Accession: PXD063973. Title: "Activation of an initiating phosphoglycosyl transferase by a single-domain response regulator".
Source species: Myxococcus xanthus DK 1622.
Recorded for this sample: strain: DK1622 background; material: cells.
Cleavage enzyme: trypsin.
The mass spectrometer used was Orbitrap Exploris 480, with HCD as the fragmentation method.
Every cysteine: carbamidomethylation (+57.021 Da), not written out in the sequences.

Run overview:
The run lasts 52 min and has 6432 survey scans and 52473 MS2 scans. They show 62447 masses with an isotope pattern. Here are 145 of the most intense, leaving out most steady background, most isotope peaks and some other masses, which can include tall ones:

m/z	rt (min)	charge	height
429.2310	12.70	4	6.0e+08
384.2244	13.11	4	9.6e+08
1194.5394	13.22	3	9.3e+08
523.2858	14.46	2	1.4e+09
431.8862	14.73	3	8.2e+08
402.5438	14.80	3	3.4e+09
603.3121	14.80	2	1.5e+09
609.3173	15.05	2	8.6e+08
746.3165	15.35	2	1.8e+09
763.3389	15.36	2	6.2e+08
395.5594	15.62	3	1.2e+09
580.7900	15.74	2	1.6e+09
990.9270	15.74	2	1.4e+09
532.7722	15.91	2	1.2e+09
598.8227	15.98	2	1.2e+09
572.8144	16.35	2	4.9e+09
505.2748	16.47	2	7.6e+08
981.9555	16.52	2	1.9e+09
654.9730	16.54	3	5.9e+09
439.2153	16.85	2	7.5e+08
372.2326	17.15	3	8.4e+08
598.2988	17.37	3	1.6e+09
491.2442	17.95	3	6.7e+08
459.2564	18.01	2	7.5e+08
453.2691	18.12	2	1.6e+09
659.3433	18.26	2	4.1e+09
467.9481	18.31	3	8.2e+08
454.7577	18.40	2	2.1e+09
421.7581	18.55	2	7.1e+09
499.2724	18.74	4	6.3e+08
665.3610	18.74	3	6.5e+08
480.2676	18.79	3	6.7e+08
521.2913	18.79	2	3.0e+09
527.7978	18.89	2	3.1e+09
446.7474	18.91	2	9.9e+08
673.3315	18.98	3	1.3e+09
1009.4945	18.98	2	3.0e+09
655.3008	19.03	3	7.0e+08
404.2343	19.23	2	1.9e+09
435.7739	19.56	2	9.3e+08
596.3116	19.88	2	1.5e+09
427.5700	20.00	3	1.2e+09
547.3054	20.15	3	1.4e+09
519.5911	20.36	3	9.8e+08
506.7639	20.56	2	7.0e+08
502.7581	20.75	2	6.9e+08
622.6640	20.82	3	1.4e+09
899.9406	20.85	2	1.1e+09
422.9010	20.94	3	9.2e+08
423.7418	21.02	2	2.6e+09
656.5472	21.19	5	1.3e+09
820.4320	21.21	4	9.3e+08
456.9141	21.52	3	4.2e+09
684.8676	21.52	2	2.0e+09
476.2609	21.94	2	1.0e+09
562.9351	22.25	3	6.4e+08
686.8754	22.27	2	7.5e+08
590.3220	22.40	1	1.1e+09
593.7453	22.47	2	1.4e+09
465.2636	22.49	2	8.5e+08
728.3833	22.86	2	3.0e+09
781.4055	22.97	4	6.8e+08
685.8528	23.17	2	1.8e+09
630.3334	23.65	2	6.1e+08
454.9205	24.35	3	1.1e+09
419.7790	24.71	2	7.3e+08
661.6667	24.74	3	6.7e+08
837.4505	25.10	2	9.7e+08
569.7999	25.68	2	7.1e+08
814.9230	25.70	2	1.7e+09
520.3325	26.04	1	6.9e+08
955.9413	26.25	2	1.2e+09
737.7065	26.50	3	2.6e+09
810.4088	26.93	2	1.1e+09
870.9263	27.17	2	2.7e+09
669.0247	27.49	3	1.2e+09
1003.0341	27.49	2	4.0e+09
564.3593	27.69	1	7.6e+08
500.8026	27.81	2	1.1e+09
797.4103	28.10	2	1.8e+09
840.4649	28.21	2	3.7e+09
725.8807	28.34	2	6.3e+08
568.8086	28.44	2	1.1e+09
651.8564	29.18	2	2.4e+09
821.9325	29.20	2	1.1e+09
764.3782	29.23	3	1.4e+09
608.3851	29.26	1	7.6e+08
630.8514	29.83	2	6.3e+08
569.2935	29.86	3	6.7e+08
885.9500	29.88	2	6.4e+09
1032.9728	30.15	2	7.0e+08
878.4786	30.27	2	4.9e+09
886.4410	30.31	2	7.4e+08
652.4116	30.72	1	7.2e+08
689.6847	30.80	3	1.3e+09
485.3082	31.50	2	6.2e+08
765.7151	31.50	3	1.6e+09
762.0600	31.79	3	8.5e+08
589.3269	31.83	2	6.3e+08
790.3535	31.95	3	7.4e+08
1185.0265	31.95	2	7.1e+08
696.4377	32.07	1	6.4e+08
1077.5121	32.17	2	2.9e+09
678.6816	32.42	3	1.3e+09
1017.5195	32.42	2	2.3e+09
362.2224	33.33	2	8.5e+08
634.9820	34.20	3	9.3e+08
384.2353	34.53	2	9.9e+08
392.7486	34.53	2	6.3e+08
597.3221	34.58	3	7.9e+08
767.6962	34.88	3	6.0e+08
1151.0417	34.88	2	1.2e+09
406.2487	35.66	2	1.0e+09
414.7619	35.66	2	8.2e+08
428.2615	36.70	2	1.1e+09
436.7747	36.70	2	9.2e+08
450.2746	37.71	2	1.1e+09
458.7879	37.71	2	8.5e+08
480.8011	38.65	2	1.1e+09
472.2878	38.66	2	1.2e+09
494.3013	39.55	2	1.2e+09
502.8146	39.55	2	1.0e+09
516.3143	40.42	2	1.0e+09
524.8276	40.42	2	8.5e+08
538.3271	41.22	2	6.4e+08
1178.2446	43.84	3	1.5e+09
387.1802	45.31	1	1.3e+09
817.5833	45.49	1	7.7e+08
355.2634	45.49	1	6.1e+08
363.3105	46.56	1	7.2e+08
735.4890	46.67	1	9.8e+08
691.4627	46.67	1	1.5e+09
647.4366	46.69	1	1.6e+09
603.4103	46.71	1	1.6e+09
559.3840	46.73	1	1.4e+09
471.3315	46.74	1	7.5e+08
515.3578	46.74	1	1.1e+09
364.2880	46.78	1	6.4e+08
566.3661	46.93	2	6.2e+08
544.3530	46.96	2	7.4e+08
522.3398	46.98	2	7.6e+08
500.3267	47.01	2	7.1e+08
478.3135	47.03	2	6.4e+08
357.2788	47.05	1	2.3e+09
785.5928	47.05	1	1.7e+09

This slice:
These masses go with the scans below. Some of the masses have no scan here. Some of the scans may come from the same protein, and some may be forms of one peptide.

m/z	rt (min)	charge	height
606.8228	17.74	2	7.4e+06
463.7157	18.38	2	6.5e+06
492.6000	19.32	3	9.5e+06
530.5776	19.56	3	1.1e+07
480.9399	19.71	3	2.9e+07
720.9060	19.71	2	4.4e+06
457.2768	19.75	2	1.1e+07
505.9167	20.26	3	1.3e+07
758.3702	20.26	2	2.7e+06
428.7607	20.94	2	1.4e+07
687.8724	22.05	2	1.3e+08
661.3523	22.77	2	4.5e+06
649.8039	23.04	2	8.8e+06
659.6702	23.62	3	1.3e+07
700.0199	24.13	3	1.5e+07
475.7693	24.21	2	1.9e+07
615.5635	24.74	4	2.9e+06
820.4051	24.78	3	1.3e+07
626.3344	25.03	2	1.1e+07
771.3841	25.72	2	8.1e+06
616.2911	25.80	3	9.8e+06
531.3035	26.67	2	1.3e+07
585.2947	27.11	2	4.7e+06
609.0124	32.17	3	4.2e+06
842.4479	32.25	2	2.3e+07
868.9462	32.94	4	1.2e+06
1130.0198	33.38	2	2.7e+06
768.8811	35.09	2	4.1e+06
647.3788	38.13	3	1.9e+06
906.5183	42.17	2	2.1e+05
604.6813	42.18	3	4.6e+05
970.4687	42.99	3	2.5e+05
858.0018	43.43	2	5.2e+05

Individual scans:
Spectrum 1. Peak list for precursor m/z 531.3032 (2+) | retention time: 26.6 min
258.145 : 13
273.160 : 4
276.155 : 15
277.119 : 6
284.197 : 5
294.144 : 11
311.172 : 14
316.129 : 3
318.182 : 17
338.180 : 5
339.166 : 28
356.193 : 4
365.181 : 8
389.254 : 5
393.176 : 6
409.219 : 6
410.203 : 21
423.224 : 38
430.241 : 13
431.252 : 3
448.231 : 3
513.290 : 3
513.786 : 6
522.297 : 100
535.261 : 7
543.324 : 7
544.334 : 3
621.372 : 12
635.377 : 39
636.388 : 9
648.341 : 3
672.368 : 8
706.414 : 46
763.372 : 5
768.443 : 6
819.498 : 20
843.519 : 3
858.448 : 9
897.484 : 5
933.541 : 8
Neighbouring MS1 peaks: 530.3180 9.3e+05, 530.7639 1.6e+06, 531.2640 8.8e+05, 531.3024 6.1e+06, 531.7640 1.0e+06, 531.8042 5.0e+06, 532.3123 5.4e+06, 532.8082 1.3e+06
Candidate sequences: {"QNLALVFEK": "secure"}
From: Aminopeptidase (MXAN_7158, Q1CWF2)
Assignments:
* 522.297 = y4
* 706.414 = y6
* 635.377 = y5
* 423.224 = y3
* 339.166 = b3-NH3
* 410.203 = b4-NH3
* 819.498 = y7
* 276.155 = y2
* 258.145 = y2-H2O
* 621.372 = b6-H2O
* 933.541 = y8
* 277.119 = internal FE
* 768.443 = b7-H2O
* 409.219 = b4-H2O
* 897.484 = b8-H2O
* 338.180 = b3-H2O
* 284.197 = internal ALV
* 356.193 = b3

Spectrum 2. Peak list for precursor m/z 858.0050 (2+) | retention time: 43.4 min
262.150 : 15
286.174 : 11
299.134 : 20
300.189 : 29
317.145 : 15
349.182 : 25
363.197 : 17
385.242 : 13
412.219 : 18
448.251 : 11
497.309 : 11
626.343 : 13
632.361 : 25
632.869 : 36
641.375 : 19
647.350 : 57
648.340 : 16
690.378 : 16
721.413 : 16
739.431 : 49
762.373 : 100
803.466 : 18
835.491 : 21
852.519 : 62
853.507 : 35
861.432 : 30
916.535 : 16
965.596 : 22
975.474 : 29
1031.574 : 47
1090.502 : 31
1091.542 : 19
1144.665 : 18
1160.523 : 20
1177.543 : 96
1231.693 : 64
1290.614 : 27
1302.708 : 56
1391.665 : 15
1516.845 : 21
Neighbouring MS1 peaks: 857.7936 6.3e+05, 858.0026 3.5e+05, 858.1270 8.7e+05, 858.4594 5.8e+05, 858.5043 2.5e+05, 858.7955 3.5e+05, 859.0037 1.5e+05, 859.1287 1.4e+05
Candidate sequences: {"VVTLASLDLLELVSSR": "secure"}
From: Aminopeptidase (MXAN_7158, Q1CWF2)
Assignments:
* 1231.693 = y11
* 1302.708 = y12
* 1031.574 = y9
* 300.189 = b3
* 349.182 = y3
* 1516.845 = y14
* 803.466 = y7
* 1144.665 = y10
* 690.378 = y6
* 916.535 = y8
* 262.150 = y2
* 385.242 = internal VTLA
* 448.251 = y4
* 286.174 = internal TLA

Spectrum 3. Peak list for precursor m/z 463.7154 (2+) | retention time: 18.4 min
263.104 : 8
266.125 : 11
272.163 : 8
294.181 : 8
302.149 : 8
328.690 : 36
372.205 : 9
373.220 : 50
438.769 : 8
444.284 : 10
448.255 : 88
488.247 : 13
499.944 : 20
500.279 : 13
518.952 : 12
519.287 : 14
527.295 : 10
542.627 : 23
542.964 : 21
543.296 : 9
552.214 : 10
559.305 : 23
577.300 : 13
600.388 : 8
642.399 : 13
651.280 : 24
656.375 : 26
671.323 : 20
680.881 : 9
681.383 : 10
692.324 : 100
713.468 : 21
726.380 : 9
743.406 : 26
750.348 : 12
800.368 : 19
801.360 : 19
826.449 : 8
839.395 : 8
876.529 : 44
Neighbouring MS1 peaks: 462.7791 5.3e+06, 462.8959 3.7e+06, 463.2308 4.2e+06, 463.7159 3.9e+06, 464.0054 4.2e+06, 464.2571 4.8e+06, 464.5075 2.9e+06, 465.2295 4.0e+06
Candidate sequences: {"SFDEPGFK": "secure"}
From: Aminopeptidase (MXAN_7158, Q1CWF2)
Assignments:
* 692.324 = y6
* 448.255 = y4
* 577.300 = y5
* 294.181 = y2
* 302.149 = internal PGF
* 839.395 = y7

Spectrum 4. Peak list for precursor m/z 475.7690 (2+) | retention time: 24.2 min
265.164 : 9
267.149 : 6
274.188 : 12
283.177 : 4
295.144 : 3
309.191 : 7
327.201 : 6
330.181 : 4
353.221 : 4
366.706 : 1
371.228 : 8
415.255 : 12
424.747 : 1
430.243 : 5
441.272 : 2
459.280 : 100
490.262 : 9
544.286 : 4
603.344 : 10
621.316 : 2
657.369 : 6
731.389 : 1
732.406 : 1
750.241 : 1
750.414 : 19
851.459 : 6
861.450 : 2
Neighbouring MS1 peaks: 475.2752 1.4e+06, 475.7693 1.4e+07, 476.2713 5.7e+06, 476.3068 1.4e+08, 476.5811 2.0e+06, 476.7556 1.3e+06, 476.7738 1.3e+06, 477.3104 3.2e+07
Candidate sequences: {"VTFLTDVR": "secure"}
From: Aminopeptidase (MXAN_7158, Q1CWF2)
Assignments:
* 750.414 = y6
* 274.188 = y2
* 603.344 = y5
* 490.262 = y4
* 851.459 = y7
* 330.181 = b3-H2O
* 366.706 = y6-H2O(2+)
* 732.406 = y6-H2O

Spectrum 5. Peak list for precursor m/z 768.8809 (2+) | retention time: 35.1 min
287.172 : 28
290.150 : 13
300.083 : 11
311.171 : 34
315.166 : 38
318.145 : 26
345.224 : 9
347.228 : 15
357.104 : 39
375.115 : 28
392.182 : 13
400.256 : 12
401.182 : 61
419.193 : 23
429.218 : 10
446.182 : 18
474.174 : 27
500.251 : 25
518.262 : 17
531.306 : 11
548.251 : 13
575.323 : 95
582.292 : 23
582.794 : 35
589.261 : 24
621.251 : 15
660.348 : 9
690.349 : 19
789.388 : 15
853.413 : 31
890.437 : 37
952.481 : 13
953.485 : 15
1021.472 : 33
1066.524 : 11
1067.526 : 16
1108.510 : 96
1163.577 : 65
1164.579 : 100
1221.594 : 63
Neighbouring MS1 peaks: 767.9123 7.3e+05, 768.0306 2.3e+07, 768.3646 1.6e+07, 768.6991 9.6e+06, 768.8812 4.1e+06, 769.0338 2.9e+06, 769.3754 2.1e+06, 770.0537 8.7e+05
Candidate sequences: {"GSAVLSMTEEWLGR picked at isotope +1": "secure"}
From: Aminopeptidase (MXAN_7158, Q1CWF2)
Assignments:
* 1108.510 = y9
* 1221.594 = y10
* 315.166 = b4
* 890.437 = y7
* 1021.472 = y8
* 287.172 = a4
* 789.388 = y6
* 531.306 = y4
* 345.224 = y3
* 660.348 = y5

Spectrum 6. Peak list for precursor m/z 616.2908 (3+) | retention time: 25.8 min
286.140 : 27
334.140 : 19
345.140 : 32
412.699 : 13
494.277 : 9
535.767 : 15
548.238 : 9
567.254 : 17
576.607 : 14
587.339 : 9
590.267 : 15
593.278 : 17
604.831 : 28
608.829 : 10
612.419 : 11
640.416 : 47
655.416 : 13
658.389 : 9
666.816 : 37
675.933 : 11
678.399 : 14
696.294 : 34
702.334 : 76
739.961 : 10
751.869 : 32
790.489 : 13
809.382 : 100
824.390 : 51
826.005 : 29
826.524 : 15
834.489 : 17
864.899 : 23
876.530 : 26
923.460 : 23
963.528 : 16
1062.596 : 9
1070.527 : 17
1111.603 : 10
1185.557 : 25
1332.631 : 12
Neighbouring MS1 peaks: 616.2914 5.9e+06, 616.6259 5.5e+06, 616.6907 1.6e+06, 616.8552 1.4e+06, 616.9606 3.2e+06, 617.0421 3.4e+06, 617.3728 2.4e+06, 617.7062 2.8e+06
Candidate sequences: {"TQDVAFDFVKENYDR": "secure"}
From: Aminopeptidase (MXAN_7158, Q1CWF2)
Assignments:
* 809.382 = y13(2+)
* 702.334 = y11(2+)
* 824.390 = y6
* 666.816 = y10(2+)
* 696.294 = y5
* 751.869 = y12(2+)
* 345.140 = b3
* 286.140 = internal DVA
* 1185.557 = y9
* 864.899 = y14-NH3(2+)
* 923.460 = y7
* 334.140 = internal AFD
* 593.278 = y9(2+)
* 1070.527 = y8
* 567.254 = y4
* 535.767 = y8(2+)
* 412.699 = y6(2+)
* 1332.631 = y10
Likely also present: AVVEGVALGVYR, 2+, precursor 616.85. Ions: y4 494.277, y6 678.399, y8 834.489, y9 963.528, y10 1062.596

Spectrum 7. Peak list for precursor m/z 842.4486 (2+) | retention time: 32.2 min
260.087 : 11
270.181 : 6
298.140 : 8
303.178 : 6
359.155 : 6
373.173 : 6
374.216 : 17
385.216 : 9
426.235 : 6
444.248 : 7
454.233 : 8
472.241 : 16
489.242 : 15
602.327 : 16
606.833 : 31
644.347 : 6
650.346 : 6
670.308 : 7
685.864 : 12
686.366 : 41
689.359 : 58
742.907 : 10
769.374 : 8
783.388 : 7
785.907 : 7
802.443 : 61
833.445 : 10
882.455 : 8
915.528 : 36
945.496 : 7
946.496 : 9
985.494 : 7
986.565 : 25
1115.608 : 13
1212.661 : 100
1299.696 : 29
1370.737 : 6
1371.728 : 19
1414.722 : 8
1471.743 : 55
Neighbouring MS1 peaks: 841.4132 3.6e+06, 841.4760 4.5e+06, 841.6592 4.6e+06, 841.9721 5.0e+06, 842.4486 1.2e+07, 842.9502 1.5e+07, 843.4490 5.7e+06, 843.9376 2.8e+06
Candidate sequences: {"LVGDSPEALLSLDAAGR": "secure"}
From: Aminopeptidase (MXAN_7158, Q1CWF2)
Assignments:
* 1212.661 = y12
* 802.443 = y8
* 689.359 = y7
* 1471.743 = y15
* 915.528 = y9
* 606.833 = y12(2+)
* 1299.696 = y13
* 986.565 = y10
* 374.216 = y4
* 602.327 = y6
* 472.241 = b5
* 489.242 = y5
* 1115.608 = y11
* 260.087 = internal GDS
* 833.445 = precursor-H2O(2+)
* 882.455 = b9
* 298.140 = internal PEA
* 769.374 = b8
* 1414.722 = y14
* 454.233 = b5-H2O
* 785.907 = y16(2+)
* 444.248 = a5
* 359.155 = internal VGDS
* 650.346 = y13(2+)
* 270.181 = b3
* 303.178 = y3

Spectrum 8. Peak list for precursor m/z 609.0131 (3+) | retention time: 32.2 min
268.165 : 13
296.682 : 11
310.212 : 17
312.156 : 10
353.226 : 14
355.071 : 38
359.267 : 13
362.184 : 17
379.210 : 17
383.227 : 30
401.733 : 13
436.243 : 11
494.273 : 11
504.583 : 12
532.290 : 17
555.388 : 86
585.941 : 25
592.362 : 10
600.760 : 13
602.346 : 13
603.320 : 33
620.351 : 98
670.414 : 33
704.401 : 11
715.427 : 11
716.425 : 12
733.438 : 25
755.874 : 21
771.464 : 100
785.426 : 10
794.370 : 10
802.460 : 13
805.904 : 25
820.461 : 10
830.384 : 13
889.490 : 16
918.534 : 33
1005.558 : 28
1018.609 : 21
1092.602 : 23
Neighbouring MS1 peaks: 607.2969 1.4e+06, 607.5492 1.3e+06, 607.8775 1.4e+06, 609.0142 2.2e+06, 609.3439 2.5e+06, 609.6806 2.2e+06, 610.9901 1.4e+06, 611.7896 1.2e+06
Candidate sequences: {"QHLIGALSSFTDPVLVK": "secure"}
From: Aminopeptidase (MXAN_7158, Q1CWF2)
Assignments:
* 771.464 = y7
* 620.351 = b6
* 555.388 = y5
* 603.320 = b6-NH3
* 670.414 = y6
* 918.534 = y8
* 1005.558 = y9
* 733.438 = b7
* 1092.602 = y10
* 379.210 = b3
* 532.290 = b5-NH3
* 362.184 = b3-NH3
* 310.212 = internal PVL
* 889.490 = b9-H2O
* 802.460 = b8-H2O
* 602.346 = b6-H2O
* 401.733 = b8-H2O(2+)
* 359.267 = y3
* 494.273 = y9-H2O(2+)
* 715.427 = b7-H2O
* 820.461 = b8
* 312.156 = internal DPV
* 592.362 = a6

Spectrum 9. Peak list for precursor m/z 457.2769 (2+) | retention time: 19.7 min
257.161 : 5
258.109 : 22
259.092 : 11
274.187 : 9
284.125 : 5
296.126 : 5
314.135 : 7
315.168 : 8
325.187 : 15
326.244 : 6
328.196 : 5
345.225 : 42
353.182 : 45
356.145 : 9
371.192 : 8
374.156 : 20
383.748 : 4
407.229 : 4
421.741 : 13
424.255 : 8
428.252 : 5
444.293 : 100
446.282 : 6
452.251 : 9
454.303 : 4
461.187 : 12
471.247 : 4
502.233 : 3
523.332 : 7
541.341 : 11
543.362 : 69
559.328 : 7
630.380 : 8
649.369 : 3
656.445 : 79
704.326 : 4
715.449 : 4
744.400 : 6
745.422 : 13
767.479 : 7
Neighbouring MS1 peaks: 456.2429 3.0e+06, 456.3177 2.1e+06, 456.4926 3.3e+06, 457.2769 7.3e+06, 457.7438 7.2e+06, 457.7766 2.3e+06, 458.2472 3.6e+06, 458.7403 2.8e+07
Candidate sequences: {"EQLVVAVR": "secure"}
From: Aminopeptidase (MXAN_7158, Q1CWF2)
Assignments:
* 444.293 = y4
* 656.445 = y6
* 543.362 = y5
* 353.182 = b3-H2O
* 345.225 = y3
* 258.109 = b2
* 452.251 = b4-H2O
* 274.187 = y2
* 371.192 = b3
* 767.479 = y7-NH3
* 328.196 = y3-NH3
* 257.161 = y2-NH3
Likely also present: LIVQSPEE, 2+, precursor 457.74. Ions: b3 326.244, y3 374.156, b4 454.303, y4 461.187

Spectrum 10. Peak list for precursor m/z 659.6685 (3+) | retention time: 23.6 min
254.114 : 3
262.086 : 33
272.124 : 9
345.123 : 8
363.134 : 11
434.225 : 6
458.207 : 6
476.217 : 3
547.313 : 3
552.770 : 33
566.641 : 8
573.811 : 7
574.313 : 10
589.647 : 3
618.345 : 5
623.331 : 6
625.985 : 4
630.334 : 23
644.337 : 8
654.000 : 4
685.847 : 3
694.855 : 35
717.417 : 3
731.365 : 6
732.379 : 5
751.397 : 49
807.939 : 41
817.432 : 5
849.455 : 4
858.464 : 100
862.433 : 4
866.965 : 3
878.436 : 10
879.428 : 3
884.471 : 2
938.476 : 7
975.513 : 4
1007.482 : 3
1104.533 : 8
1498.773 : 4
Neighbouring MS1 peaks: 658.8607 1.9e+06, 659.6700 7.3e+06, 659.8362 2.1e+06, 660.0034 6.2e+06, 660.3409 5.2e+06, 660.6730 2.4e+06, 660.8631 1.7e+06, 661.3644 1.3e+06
Candidate sequences: {"TCTLLEGERAEVALSEAK": "secure"}
From: Aminopeptidase (MXAN_7158, Q1CWF2)
Assignments:
* 858.464 = y16(2+)
* 751.397 = y14(2+)
* 807.939 = y15(2+)
* 694.855 = y13(2+)
* 262.086 = b2
* 630.334 = y12(2+)
* 363.134 = b3
* 345.123 = b3-H2O
* 938.476 = y17(2+)
* 434.225 = y4
* 458.207 = b4-H2O
* 618.345 = y6
* 625.985 = y17(3+)
* 654.000 = precursor-NH3(3+)
* 849.455 = y16-H2O(2+)
* 547.313 = y5
* 717.417 = y7
* 476.217 = b4
* 685.847 = y13-H2O(2+)

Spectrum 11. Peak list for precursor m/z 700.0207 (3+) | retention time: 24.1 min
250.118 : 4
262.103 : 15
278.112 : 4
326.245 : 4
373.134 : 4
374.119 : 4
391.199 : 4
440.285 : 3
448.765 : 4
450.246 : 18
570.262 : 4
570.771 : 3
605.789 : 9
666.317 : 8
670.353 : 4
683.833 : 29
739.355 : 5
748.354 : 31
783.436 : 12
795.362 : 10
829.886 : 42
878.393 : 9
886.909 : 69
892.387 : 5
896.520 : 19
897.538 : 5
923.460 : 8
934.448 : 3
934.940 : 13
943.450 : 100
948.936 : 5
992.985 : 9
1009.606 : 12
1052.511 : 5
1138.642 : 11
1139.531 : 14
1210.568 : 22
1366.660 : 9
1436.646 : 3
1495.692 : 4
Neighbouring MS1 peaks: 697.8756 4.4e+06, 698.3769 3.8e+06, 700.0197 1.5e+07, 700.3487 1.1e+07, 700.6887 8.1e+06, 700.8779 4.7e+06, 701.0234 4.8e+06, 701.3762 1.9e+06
Candidate sequences: {"LVINYEGVASEKETDGAFR": "secure"}
From: Aminopeptidase (MXAN_7158, Q1CWF2)
Assignments:
* 943.450 = y17(2+)
* 886.909 = y16(2+)
* 829.886 = y15(2+)
* 748.354 = y14(2+)
* 683.833 = y13(2+)
* 1210.568 = y11
* 450.246 = y4
* 1139.531 = y10
* 934.940 = y17-NH3(2+)
* 795.362 = y7
* 1366.660 = y13
* 605.789 = y11(2+)
* 992.985 = y18(2+)
* 878.393 = y16-NH3(2+)
* 923.460 = y8
* 666.317 = y6
* 739.355 = y14-H2O(2+)
* 1052.511 = y9
* 326.245 = b3
* 278.112 = internal NY
* 391.199 = internal INY
* 1495.692 = y14
* 250.118 = internal NY-CO
* 934.448 = y17-H2O(2+)
* 440.285 = b4

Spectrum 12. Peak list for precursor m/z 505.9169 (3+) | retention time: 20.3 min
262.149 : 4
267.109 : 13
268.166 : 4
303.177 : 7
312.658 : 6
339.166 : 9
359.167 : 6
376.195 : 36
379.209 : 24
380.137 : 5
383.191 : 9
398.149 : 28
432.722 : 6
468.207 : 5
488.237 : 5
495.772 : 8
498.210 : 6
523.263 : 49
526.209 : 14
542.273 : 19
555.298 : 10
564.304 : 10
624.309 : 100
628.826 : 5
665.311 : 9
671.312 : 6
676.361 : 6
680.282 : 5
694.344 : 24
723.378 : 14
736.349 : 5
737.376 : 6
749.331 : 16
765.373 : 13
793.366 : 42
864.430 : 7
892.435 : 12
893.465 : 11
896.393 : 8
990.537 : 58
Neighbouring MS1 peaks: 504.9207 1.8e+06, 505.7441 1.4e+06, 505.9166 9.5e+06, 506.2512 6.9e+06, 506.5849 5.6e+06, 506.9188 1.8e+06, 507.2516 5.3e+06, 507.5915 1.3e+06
Candidate sequences: {"GAMEHPGLVTFNSR": "secure"}
From: Aminopeptidase (MXAN_7158, Q1CWF2)
Assignments:
* 624.309 = y5
* 990.537 = y9
* 523.263 = y4
* 793.366 = b8
* 376.195 = y3
* 398.149 = internal MEH
* 694.344 = y12(2+)
* 723.378 = y6
* 526.209 = b5
* 267.109 = internal EH
* 765.373 = a8
* 892.435 = b9
* 555.298 = y10-H2O(2+)
* 564.304 = y10(2+)
* 495.772 = y9(2+)
* 312.658 = y5(2+)
* 359.167 = y3-NH3
* 498.210 = a5
* 671.312 = b13(2+)
* 680.282 = b7
* 488.237 = b10-H2O(2+)
* 380.137 = internal MEH-H2O
* 628.826 = y11(2+)
* 262.149 = y2
* 268.166 = internal PGL

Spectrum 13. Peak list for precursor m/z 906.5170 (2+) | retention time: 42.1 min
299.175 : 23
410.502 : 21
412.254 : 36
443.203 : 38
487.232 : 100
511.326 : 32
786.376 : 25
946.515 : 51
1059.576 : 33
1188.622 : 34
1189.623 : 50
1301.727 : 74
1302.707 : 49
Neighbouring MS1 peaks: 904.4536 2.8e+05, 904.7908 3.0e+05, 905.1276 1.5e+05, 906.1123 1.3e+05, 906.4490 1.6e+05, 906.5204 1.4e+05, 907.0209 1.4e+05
Candidate sequences: {"VLAQVLEIVDQCIALK": "probable"}
From: Aminopeptidase (MXAN_7158, Q1CWF2)
Assignments:
* 1301.727 = y11
* 946.515 = y8
* 1189.623 = y10 iso1
* 412.254 = b4
* 1188.622 = y10
* 1059.576 = y9
* 511.326 = b5

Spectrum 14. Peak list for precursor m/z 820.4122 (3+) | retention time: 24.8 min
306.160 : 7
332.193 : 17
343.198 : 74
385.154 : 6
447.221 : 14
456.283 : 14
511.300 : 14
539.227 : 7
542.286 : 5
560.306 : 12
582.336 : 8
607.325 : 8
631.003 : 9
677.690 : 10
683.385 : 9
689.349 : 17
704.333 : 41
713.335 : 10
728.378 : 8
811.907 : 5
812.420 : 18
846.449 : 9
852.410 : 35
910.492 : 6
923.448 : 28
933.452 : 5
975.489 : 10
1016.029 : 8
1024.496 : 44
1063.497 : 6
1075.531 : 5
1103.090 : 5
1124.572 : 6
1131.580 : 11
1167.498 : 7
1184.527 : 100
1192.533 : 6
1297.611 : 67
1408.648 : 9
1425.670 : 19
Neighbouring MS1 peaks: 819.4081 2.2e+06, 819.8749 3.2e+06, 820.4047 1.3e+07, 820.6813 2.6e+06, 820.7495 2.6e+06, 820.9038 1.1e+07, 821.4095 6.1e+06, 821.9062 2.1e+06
Candidate sequences: {"IRQPIESANDIHNAFDGITYGK": "uncertain"}
From: Aminopeptidase (MXAN_7158, Q1CWF2), if the peptide is right
Assignments:
* 1124.572 = b10
Likely also present: RGQGPETTIVHHAAPAPVAASVGVEYTAPAAPR, 4+, precursor 820.43. Ions: y5 511.300, y6 582.336, y7 683.385, y8 846.449, y9 975.489, y11 1131.580

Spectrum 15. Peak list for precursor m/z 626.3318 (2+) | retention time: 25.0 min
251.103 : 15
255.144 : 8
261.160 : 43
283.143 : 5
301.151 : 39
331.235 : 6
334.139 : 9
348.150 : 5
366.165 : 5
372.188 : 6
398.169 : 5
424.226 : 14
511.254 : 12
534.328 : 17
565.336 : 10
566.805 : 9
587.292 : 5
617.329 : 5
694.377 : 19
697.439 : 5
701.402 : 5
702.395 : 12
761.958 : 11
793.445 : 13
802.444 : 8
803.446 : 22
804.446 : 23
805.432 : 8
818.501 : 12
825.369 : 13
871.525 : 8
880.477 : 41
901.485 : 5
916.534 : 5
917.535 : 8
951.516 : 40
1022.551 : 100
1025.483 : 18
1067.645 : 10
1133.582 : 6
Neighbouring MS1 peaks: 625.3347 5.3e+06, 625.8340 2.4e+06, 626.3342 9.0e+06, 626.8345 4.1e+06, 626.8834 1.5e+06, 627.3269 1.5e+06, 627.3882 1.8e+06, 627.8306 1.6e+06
Candidate sequences: {"TQAASVESFLAK": "secure"}
From: Aminopeptidase (MXAN_7158, Q1CWF2)
Assignments:
* 1022.551 = y10
* 261.160 = internal FL
* 880.477 = y8
* 951.516 = y9
* 301.151 = b3
* 694.377 = y6
* 793.445 = y7
* 565.336 = y5
* 566.805 = y11-H2O(2+)
* 1133.582 = y11-NH3
* 331.235 = y3
* 372.188 = b4
* 283.143 = b3-H2O
* 617.329 = precursor-H2O(2+)

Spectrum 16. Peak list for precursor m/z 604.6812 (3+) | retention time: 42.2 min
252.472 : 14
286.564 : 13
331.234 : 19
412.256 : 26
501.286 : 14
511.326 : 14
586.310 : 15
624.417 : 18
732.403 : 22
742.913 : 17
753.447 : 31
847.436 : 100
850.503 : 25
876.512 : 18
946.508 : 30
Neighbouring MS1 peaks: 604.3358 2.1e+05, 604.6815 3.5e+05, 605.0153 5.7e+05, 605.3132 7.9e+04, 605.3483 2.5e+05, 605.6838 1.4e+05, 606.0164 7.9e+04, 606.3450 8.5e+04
The same neutral mass as scan 13, at another charge and at about the same time. Shared peaks include scan 13's b4, b5 and y8.
Candidate sequences: {"VLAQVLEIVDQCIALK": "secure"}
From: Aminopeptidase (MXAN_7158, Q1CWF2)
Assignments:
* 847.436 = y7
* 753.447 = b7
* 946.508 = y8
* 412.256 = b4
* 732.403 = y6
* 331.234 = y3
* 624.417 = b6
* 586.310 = y10-NH3(2+)
* 511.326 = b5

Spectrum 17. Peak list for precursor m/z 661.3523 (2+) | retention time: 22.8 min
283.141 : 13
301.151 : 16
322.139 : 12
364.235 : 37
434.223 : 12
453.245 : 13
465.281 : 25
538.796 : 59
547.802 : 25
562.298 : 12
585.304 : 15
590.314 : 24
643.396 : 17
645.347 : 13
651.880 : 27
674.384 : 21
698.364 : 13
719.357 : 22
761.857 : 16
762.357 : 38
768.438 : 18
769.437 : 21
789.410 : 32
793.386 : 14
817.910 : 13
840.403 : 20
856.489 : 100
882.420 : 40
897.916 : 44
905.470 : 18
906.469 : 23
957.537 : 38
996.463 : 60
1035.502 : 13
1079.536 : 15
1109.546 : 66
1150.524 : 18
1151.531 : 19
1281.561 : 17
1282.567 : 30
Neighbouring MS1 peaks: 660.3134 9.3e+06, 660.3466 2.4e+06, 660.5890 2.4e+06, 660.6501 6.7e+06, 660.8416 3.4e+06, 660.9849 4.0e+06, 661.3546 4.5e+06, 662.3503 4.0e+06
Compared with scan 11, this peptide measures about 776.35 Da lighter. Shifted by that mass: scan 11's y11 to 434.223 (y4 here), y13 to 590.314 (y6 here), y14 to 719.357 (y7 here).
Candidate sequences: {"LVINYEGVASEK": "secure"}
From: Aminopeptidase (MXAN_7158, Q1CWF2)
Assignments:
* 1109.546 = y10
* 996.463 = y9
* 882.420 = y8
* 789.410 = b7
* 590.314 = y6
* 719.357 = y7
* 434.223 = y4
Likely also present: VAGPQPAGDIVDTEGNVLGTHQGIHR, 4+, precursor 660.34. Ions: b5 453.245, b9 793.386, y8 905.470, b10 906.469

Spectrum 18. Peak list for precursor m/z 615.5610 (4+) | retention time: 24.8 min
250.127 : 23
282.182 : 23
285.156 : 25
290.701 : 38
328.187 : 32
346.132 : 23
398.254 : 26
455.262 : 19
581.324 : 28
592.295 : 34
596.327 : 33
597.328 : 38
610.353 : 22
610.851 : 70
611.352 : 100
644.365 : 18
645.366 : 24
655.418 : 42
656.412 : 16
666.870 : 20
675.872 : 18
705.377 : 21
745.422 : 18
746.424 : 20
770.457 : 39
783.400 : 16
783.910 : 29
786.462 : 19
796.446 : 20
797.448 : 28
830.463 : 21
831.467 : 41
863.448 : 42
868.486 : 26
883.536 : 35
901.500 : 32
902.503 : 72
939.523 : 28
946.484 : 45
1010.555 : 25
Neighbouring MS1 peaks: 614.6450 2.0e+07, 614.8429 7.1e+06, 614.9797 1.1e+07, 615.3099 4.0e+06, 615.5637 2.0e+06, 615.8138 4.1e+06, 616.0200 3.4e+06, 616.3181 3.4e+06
Candidate sequences: {"IRQPIESANDIHNAFDGITYGK": "uncertain", "NRYGTPQPQVDFFLPRGSSHR": "outside chance"}
From: Aminopeptidase (MXAN_7158, Q1CWF2), if the peptide is right
Assignments (best match):
* 581.324 = y5
* 398.254 = b3

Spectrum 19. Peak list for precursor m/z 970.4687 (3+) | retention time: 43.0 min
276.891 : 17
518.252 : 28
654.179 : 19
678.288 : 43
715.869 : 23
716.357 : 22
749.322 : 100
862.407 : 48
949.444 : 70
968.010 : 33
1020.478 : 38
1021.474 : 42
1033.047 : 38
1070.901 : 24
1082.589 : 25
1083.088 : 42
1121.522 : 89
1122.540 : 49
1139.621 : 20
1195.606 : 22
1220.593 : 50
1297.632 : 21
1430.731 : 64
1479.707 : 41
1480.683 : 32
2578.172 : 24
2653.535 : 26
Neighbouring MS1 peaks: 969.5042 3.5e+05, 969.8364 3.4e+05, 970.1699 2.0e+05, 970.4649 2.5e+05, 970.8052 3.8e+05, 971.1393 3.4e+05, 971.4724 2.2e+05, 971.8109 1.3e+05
Candidate sequences: {"DVTGMLGSFLDQSGAPLVTASLACGADGAK": "probable"}
From: Aminopeptidase (MXAN_7158, Q1CWF2)
Assignments:
* 749.322 = y8
* 1121.522 = y12
* 949.444 = y10
* 1430.731 = y15
* 1220.593 = y13
* 862.407 = y9
* 678.288 = y7
* 1021.474 = y11 iso1
* 1020.478 = y11
* 518.252 = y6
* 715.869 = y15(2+)
* 1297.632 = y27(2+)

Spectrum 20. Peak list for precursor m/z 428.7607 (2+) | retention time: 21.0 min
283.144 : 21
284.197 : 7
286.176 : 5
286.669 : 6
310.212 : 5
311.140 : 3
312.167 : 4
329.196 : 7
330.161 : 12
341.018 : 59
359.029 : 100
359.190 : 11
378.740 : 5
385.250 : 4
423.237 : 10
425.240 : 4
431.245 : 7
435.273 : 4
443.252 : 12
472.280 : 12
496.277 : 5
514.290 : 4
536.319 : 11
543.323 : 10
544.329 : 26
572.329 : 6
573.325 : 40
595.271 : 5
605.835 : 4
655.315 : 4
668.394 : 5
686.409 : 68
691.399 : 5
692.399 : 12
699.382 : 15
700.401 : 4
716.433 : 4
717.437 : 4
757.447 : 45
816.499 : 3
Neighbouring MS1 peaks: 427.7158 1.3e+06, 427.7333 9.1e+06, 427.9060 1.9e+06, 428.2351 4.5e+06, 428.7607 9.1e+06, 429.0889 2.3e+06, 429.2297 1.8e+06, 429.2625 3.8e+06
Candidate sequences: {"VALTLDPK": "secure"}
From: Aminopeptidase (MXAN_7158, Q1CWF2)
Assignments:
* 686.409 = y6
* 757.447 = y7
* 573.325 = y5
* 443.252 = internal LTLD
* 692.399 = b7-H2O
* 472.280 = y4
* 359.190 = y3
* 284.197 = b3
* 668.394 = y6-H2O
* 286.176 = internal ALT
* 385.250 = b4

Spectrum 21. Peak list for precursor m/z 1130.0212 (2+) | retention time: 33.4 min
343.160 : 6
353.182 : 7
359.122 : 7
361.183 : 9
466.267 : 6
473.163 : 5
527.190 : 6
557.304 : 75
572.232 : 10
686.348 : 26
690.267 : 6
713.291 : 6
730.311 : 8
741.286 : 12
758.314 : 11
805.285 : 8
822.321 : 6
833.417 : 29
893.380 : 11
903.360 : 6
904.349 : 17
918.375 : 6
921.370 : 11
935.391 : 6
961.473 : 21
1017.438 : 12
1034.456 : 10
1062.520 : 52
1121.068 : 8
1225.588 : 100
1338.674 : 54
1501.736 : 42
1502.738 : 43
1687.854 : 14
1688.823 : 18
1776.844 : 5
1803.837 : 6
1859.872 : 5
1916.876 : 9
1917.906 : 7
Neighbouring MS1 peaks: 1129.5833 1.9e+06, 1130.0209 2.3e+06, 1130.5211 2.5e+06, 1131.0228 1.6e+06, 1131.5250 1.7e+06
Candidate sequences: {"VNEGGDWYIYTQFEPVDAR": "secure"}
From: Aminopeptidase (MXAN_7158, Q1CWF2)
Assignments:
* 1225.588 = y10
* 557.304 = y5
* 1338.674 = y11
* 1062.520 = y9
* 1502.738 = y12 iso1
* 1501.736 = y12
* 833.417 = y7
* 686.348 = y6
* 961.473 = y8
* 904.349 = b8-NH3
* 1017.438 = b9-NH3
* 741.286 = b7-NH3
* 921.370 = b8
* 758.314 = b7
* 893.380 = a8
* 1034.456 = b9
* 572.232 = b6
* 361.183 = y3
* 1916.876 = y16
* 730.311 = a7
* 359.122 = internal EGGD
* 343.160 = b3
* 903.360 = b8-H2O
* 1859.872 = y15

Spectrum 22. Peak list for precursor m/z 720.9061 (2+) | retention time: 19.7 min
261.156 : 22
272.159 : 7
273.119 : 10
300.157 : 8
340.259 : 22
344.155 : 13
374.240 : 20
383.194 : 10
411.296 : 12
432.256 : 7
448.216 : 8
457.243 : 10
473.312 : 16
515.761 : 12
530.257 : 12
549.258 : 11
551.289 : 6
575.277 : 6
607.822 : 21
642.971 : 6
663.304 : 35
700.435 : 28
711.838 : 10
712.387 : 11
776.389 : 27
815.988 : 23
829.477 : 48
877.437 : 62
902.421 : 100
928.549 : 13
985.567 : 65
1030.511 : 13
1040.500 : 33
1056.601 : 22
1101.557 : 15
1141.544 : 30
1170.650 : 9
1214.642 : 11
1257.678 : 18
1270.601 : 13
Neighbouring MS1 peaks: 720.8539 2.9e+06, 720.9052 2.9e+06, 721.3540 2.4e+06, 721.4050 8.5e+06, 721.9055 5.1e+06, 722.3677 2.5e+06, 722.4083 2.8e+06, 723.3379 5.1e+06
Candidate sequences: {"LILAKPEEDSLGR": "probable"}
From: Aminopeptidase (MXAN_7158, Q1CWF2)
Assignments:
* 902.421 = y8
* 340.259 = b3
* 607.822 = y11(2+)
* 374.240 = b7-H2O(2+)
* 1101.557 = y10
* 1030.511 = y9
* 530.257 = y5-NH3
* 515.761 = y9(2+)
* 411.296 = b4
* 1214.642 = y11
* 712.387 = precursor-NH3(2+)
* 432.256 = y4
Likely also present: IASNAGVEGAVVINK, 2+, precursor 721.40. Ions: y2 261.156, b3 272.159, b5 457.243, y7 700.435, y8 829.477, y9 928.549, y10 985.567, y11 1056.601, y12 1170.650, y13 1257.678

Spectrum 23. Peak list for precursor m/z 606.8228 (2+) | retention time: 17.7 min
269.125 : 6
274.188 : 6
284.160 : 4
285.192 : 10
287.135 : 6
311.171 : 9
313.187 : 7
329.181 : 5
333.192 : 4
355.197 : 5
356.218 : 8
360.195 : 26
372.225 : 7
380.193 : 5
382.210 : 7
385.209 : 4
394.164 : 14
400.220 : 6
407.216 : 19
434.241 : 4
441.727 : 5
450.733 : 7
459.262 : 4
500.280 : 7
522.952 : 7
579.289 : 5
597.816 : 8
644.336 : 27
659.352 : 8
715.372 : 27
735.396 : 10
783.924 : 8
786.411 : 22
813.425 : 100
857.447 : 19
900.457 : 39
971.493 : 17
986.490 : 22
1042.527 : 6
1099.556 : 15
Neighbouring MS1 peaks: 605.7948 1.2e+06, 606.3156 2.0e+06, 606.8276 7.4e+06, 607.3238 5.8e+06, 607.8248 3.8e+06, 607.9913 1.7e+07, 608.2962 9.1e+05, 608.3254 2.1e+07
Candidate sequences: {"LGAASPGPQTWK": "secure"}
From: Aminopeptidase (MXAN_7158, Q1CWF2)
Assignments:
* 813.425 = y7
* 900.457 = y8
* 407.216 = y7(2+)
* 971.493 = y9
* 1099.556 = y11
* 285.192 = a4
* 659.352 = y5
* 597.816 = precursor-H2O(2+)
* 372.225 = a5
* 382.210 = b5-H2O
* 313.187 = b4
* 450.733 = y8(2+)
* 1042.527 = y10
* 400.220 = b5
* 287.135 = internal GAAS
* 380.193 = internal PGPQ
* 441.727 = y8-H2O(2+)
* 333.192 = y2
* 434.241 = y3

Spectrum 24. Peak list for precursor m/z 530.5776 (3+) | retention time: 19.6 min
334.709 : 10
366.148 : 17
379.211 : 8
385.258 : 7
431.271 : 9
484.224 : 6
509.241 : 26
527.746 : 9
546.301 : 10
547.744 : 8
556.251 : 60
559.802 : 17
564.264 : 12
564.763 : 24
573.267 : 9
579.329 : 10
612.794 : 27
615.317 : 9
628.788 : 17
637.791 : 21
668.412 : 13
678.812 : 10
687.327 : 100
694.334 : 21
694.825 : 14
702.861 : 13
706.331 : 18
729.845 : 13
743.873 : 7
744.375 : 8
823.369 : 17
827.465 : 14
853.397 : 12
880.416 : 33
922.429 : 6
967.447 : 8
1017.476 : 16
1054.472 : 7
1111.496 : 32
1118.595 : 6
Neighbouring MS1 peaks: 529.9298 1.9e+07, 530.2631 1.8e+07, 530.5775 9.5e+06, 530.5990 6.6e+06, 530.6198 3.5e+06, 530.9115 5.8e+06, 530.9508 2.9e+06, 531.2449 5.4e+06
Candidate sequences: {"MAYIGSNFCDAGKR": "secure"}
From: Aminopeptidase (MXAN_7158, Q1CWF2)
Assignments:
* 556.251 = y10(2+)
* 1111.496 = y10
* 612.794 = y11(2+)
* 694.334 = y12(2+)
* 706.331 = y6
* 366.148 = b3
* 729.845 = y13(2+)
* 853.397 = y7
* 546.301 = y5
* 431.271 = y4
* 527.746 = y9(2+)
* 547.744 = y10-NH3(2+)
* 967.447 = y8
* 1054.472 = y9
* 484.224 = y8(2+)
Likely also present: TLVEQHGEDSLGFR, 3+, precursor 529.93. Ions: y3 379.211, y5 579.329, y8 880.416, y9 1017.476

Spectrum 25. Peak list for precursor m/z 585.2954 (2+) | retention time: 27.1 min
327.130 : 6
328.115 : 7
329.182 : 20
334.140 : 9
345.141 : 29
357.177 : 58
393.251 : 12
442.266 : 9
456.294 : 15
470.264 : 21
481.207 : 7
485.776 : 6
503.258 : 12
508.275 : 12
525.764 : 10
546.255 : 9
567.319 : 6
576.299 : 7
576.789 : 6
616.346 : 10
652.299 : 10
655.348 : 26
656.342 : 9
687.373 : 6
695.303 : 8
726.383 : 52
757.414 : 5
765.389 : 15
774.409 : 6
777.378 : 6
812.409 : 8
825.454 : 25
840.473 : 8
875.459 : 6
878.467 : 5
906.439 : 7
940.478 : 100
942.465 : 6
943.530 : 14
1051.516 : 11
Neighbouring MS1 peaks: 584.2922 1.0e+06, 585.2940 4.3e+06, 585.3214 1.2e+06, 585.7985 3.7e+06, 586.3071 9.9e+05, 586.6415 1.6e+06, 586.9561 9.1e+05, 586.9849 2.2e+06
Against scan 6, the neutral mass is about 677.27 Da lighter. Recurring here: that scan's b3. Shifted by that mass: that scan's y8 to 393.251 (y3 here), y9 to 508.275 (y4 here), y10 to 655.348 (y5 here).
Candidate sequences: {"TQDVAFDFVK": "secure"}
From: Aminopeptidase (MXAN_7158, Q1CWF2)
Assignments:
* 940.478 = y8
* 726.383 = y6
* 345.141 = b3
* 655.348 = y5
* 825.454 = y7
* 508.275 = y4
* 393.251 = y3
* 1051.516 = y9-NH3
* 525.764 = y9-H2O(2+)
* 334.140 = internal AFD
* 328.115 = b3-NH3
* 481.207 = internal AFDF
* 576.789 = precursor-NH3(2+)
* 327.130 = b3-H2O

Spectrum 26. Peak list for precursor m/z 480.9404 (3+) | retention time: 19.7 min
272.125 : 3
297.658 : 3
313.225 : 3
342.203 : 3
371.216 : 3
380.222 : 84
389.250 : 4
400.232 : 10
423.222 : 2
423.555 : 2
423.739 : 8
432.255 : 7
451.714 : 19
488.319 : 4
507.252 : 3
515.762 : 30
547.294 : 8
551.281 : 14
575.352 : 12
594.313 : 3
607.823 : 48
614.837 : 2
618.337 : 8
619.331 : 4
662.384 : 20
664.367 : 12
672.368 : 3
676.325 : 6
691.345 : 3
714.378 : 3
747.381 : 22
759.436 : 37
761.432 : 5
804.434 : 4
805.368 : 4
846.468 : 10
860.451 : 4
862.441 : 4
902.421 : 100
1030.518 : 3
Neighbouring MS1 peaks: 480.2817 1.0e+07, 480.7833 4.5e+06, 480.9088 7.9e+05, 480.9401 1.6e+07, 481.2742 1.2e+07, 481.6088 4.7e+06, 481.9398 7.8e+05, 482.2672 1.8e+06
The same neutral mass as scan 22, in a different charge state and at about the same time. Recurring here: that scan's y4, y8, y9, y9(2+) and y11(2+).
Candidate sequences: {"LILAKPEEDSLGR": "secure"}
From: Aminopeptidase (MXAN_7158, Q1CWF2)
Assignments:
* 902.421 = y8
* 607.823 = y11(2+)
* 515.762 = y9(2+)
* 451.714 = y8(2+)
* 551.281 = y10(2+)
* 664.367 = y12(2+)
* 432.255 = y4
* 676.325 = y6
* 805.368 = y7
* 1030.518 = y9
* 313.225 = internal LAK
* 507.252 = y9-NH3(2+)

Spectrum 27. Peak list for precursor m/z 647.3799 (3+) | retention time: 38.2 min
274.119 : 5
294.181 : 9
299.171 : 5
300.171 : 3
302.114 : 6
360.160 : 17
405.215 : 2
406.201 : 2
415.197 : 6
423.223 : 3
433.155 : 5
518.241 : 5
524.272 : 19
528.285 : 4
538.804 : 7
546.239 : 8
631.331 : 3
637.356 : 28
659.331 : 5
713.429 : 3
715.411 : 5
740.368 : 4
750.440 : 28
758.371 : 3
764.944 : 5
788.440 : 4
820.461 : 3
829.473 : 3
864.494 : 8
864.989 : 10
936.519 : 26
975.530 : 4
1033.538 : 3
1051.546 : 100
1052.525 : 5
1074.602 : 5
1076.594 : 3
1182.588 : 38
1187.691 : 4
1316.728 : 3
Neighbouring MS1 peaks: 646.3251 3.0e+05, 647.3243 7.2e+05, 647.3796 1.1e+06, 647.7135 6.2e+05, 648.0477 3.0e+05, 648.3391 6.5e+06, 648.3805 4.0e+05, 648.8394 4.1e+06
Compared with scan 13, the neutral mass is about 128.10 Da heavier. Shifted by that mass: scan 13's y8 to 1074.602 (y9 here), y9 to 1187.691 (y10 here), y10 to 1316.728 (y11 here).
Candidate sequences: {"VLAQVLEIVDQCIALKK": "probable"}
From: Aminopeptidase (MXAN_7158, Q1CWF2)
Assignments:
* 864.989 = y15(2+) iso1
* 864.494 = y15(2+)
* 1074.602 = y9
* 715.411 = y12(2+)
* 764.944 = y13(2+)
* 975.530 = y8
* 1187.691 = y10
* 1316.728 = y11
* 820.461 = y14-NH3(2+)
Likely also present: IMDWLITEFK, 2+, precursor 648.34. Ions: y2 294.181, b3 360.160, y3 423.223, y4 524.272, b4 546.239, y5 637.356, y6 750.440, y7 936.519, y8 1051.546, y9 1182.588

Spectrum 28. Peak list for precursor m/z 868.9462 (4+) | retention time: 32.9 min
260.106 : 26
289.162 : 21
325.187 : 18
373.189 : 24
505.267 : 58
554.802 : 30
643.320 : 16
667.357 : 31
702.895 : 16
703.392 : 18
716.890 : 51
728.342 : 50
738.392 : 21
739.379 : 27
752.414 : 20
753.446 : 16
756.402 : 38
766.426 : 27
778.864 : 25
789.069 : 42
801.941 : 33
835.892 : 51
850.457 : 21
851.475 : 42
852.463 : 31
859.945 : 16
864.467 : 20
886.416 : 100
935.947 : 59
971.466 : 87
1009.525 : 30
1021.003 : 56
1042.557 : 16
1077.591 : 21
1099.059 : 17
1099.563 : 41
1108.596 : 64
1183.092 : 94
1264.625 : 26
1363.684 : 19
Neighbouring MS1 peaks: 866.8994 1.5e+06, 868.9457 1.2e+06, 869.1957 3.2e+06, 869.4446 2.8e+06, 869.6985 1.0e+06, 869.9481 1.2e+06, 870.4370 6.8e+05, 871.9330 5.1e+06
Candidate sequences: {"VPWQLTFHVPAGVVAVTNTPQESEEVRPDGGR": "probable"}
From: Aminopeptidase (MXAN_7158, Q1CWF2)
Assignments:
* 886.416 = y16(2+)
* 1183.092 = y23(2+)
* 971.466 = y18(2+)
* 1108.596 = b9
* 935.947 = y17(2+)
* 505.267 = b8(2+)
* 1021.003 = y19(2+)
* 835.892 = y15(2+)
* 716.890 = b13(2+)
* 728.342 = y13(2+)
* 789.069 = y23(3+)
* 851.475 = b16(2+)
* 801.941 = b15(2+)
* 667.357 = b12(2+)
* 554.802 = b9(2+)
* 1009.525 = b8
* 739.379 = y7-NH3
* 766.426 = b14(2+)
* 778.864 = y14(2+)
* 289.162 = y3
* 325.187 = internal VPAG

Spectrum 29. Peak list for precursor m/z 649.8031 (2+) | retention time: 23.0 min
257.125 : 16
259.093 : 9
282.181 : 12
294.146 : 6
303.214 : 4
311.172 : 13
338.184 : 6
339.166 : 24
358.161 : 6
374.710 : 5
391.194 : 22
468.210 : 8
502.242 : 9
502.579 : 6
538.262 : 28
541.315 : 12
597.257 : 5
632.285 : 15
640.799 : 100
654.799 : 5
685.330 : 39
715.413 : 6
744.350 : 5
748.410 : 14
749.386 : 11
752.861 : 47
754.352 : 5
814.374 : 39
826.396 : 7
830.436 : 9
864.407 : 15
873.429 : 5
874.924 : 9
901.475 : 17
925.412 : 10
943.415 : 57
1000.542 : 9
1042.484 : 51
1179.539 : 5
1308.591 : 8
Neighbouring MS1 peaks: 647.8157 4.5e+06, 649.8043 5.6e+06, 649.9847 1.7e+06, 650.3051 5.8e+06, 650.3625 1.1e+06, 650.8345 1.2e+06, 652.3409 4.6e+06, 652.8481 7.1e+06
Candidate sequences: {"QQVEEFFSER": "secure"}
From: Aminopeptidase (MXAN_7158, Q1CWF2)
Assignments:
* 640.799 = precursor-H2O(2+)
* 943.415 = y7
* 1042.484 = y8
* 685.330 = y5
* 814.374 = y6
* 538.262 = y4
* 339.166 = b3-NH3
* 391.194 = y3
* 257.125 = b2
* 925.412 = y7-H2O
* 259.093 = internal EE
* 468.210 = b4-NH3
* 338.184 = b3-H2O
* 358.161 = internal VEE
* 597.257 = b5-NH3

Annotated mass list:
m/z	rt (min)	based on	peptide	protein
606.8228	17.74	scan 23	LGAASPGPQTWK	Aminopeptidase (Q1CWF2)
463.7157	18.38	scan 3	SFDEPGFK	Aminopeptidase (Q1CWF2)
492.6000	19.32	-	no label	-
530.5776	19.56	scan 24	MAYIGSNFCDAGKR	Aminopeptidase (Q1CWF2)
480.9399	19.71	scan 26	LILAKPEEDSLGR	Aminopeptidase (Q1CWF2)
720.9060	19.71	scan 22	LILAKPEEDSLGR	Aminopeptidase (Q1CWF2)
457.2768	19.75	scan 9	EQLVVAVR	Aminopeptidase (Q1CWF2)
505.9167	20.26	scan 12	GAMEHPGLVTFNSR	Aminopeptidase (Q1CWF2)
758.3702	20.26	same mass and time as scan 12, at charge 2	GAMEHPGLVTFNSR	Aminopeptidase (Q1CWF2)
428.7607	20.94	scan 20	VALTLDPK	Aminopeptidase (Q1CWF2)
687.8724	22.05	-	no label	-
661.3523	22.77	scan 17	LVINYEGVASEK	Aminopeptidase (Q1CWF2)
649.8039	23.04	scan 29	QQVEEFFSER	Aminopeptidase (Q1CWF2)
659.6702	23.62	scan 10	TCTLLEGERAEVALSEAK	Aminopeptidase (Q1CWF2)
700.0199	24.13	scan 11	LVINYEGVASEKETDGAFR	Aminopeptidase (Q1CWF2)
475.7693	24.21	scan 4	VTFLTDVR	Aminopeptidase (Q1CWF2)
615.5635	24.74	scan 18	IRQPIESANDIHNAFDGITYGK (only a guess)	Aminopeptidase (Q1CWF2), if the peptide is right
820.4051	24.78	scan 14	IRQPIESANDIHNAFDGITYGK (uncertain)	Aminopeptidase (Q1CWF2), if the peptide is right
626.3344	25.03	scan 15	TQAASVESFLAK	Aminopeptidase (Q1CWF2)
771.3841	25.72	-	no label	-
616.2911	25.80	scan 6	TQDVAFDFVKENYDR	Aminopeptidase (Q1CWF2)
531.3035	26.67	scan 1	QNLALVFEK	Aminopeptidase (Q1CWF2)
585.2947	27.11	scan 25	TQDVAFDFVK	Aminopeptidase (Q1CWF2)
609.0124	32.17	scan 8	QHLIGALSSFTDPVLVK	Aminopeptidase (Q1CWF2)
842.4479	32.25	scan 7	LVGDSPEALLSLDAAGR	Aminopeptidase (Q1CWF2)
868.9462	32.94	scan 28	VPWQLTFHVPAGVVAVTNTPQESEEVRPDGGR	Aminopeptidase (Q1CWF2)
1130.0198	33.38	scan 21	VNEGGDWYIYTQFEPVDAR	Aminopeptidase (Q1CWF2)
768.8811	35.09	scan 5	GSAVLSMTEEWLGR picked at isotope +1	Aminopeptidase (Q1CWF2)
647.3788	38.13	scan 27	VLAQVLEIVDQCIALKK	Aminopeptidase (Q1CWF2)
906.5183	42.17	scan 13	VLAQVLEIVDQCIALK	Aminopeptidase (Q1CWF2)
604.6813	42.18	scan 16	VLAQVLEIVDQCIALK	Aminopeptidase (Q1CWF2)
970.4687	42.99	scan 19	DVTGMLGSFLDQSGAPLVTASLACGADGAK	Aminopeptidase (Q1CWF2)
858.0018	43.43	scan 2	VVTLASLDLLELVSSR	Aminopeptidase (Q1CWF2)

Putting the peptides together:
- Scans 1, 2, 3, 4, 5, 6, 7, 8, 9, 10, 11, 12, 13, 15, 16, 17, 19, 20, 21, 22, 23, 24, 25, 26, 27, 28 and 29: 25 peptides of Aminopeptidase (MXAN_7158, Q1CWF2). These scans cover residues 63-70, 139-176, 181-220, 306-332, 430-443, 478-507, 518-529, 545-562, 604-611, 638-653, 750-757, 766-791, 811-866 and 876-904 of its 917 residues. Scans 14 and 18 may belong here too.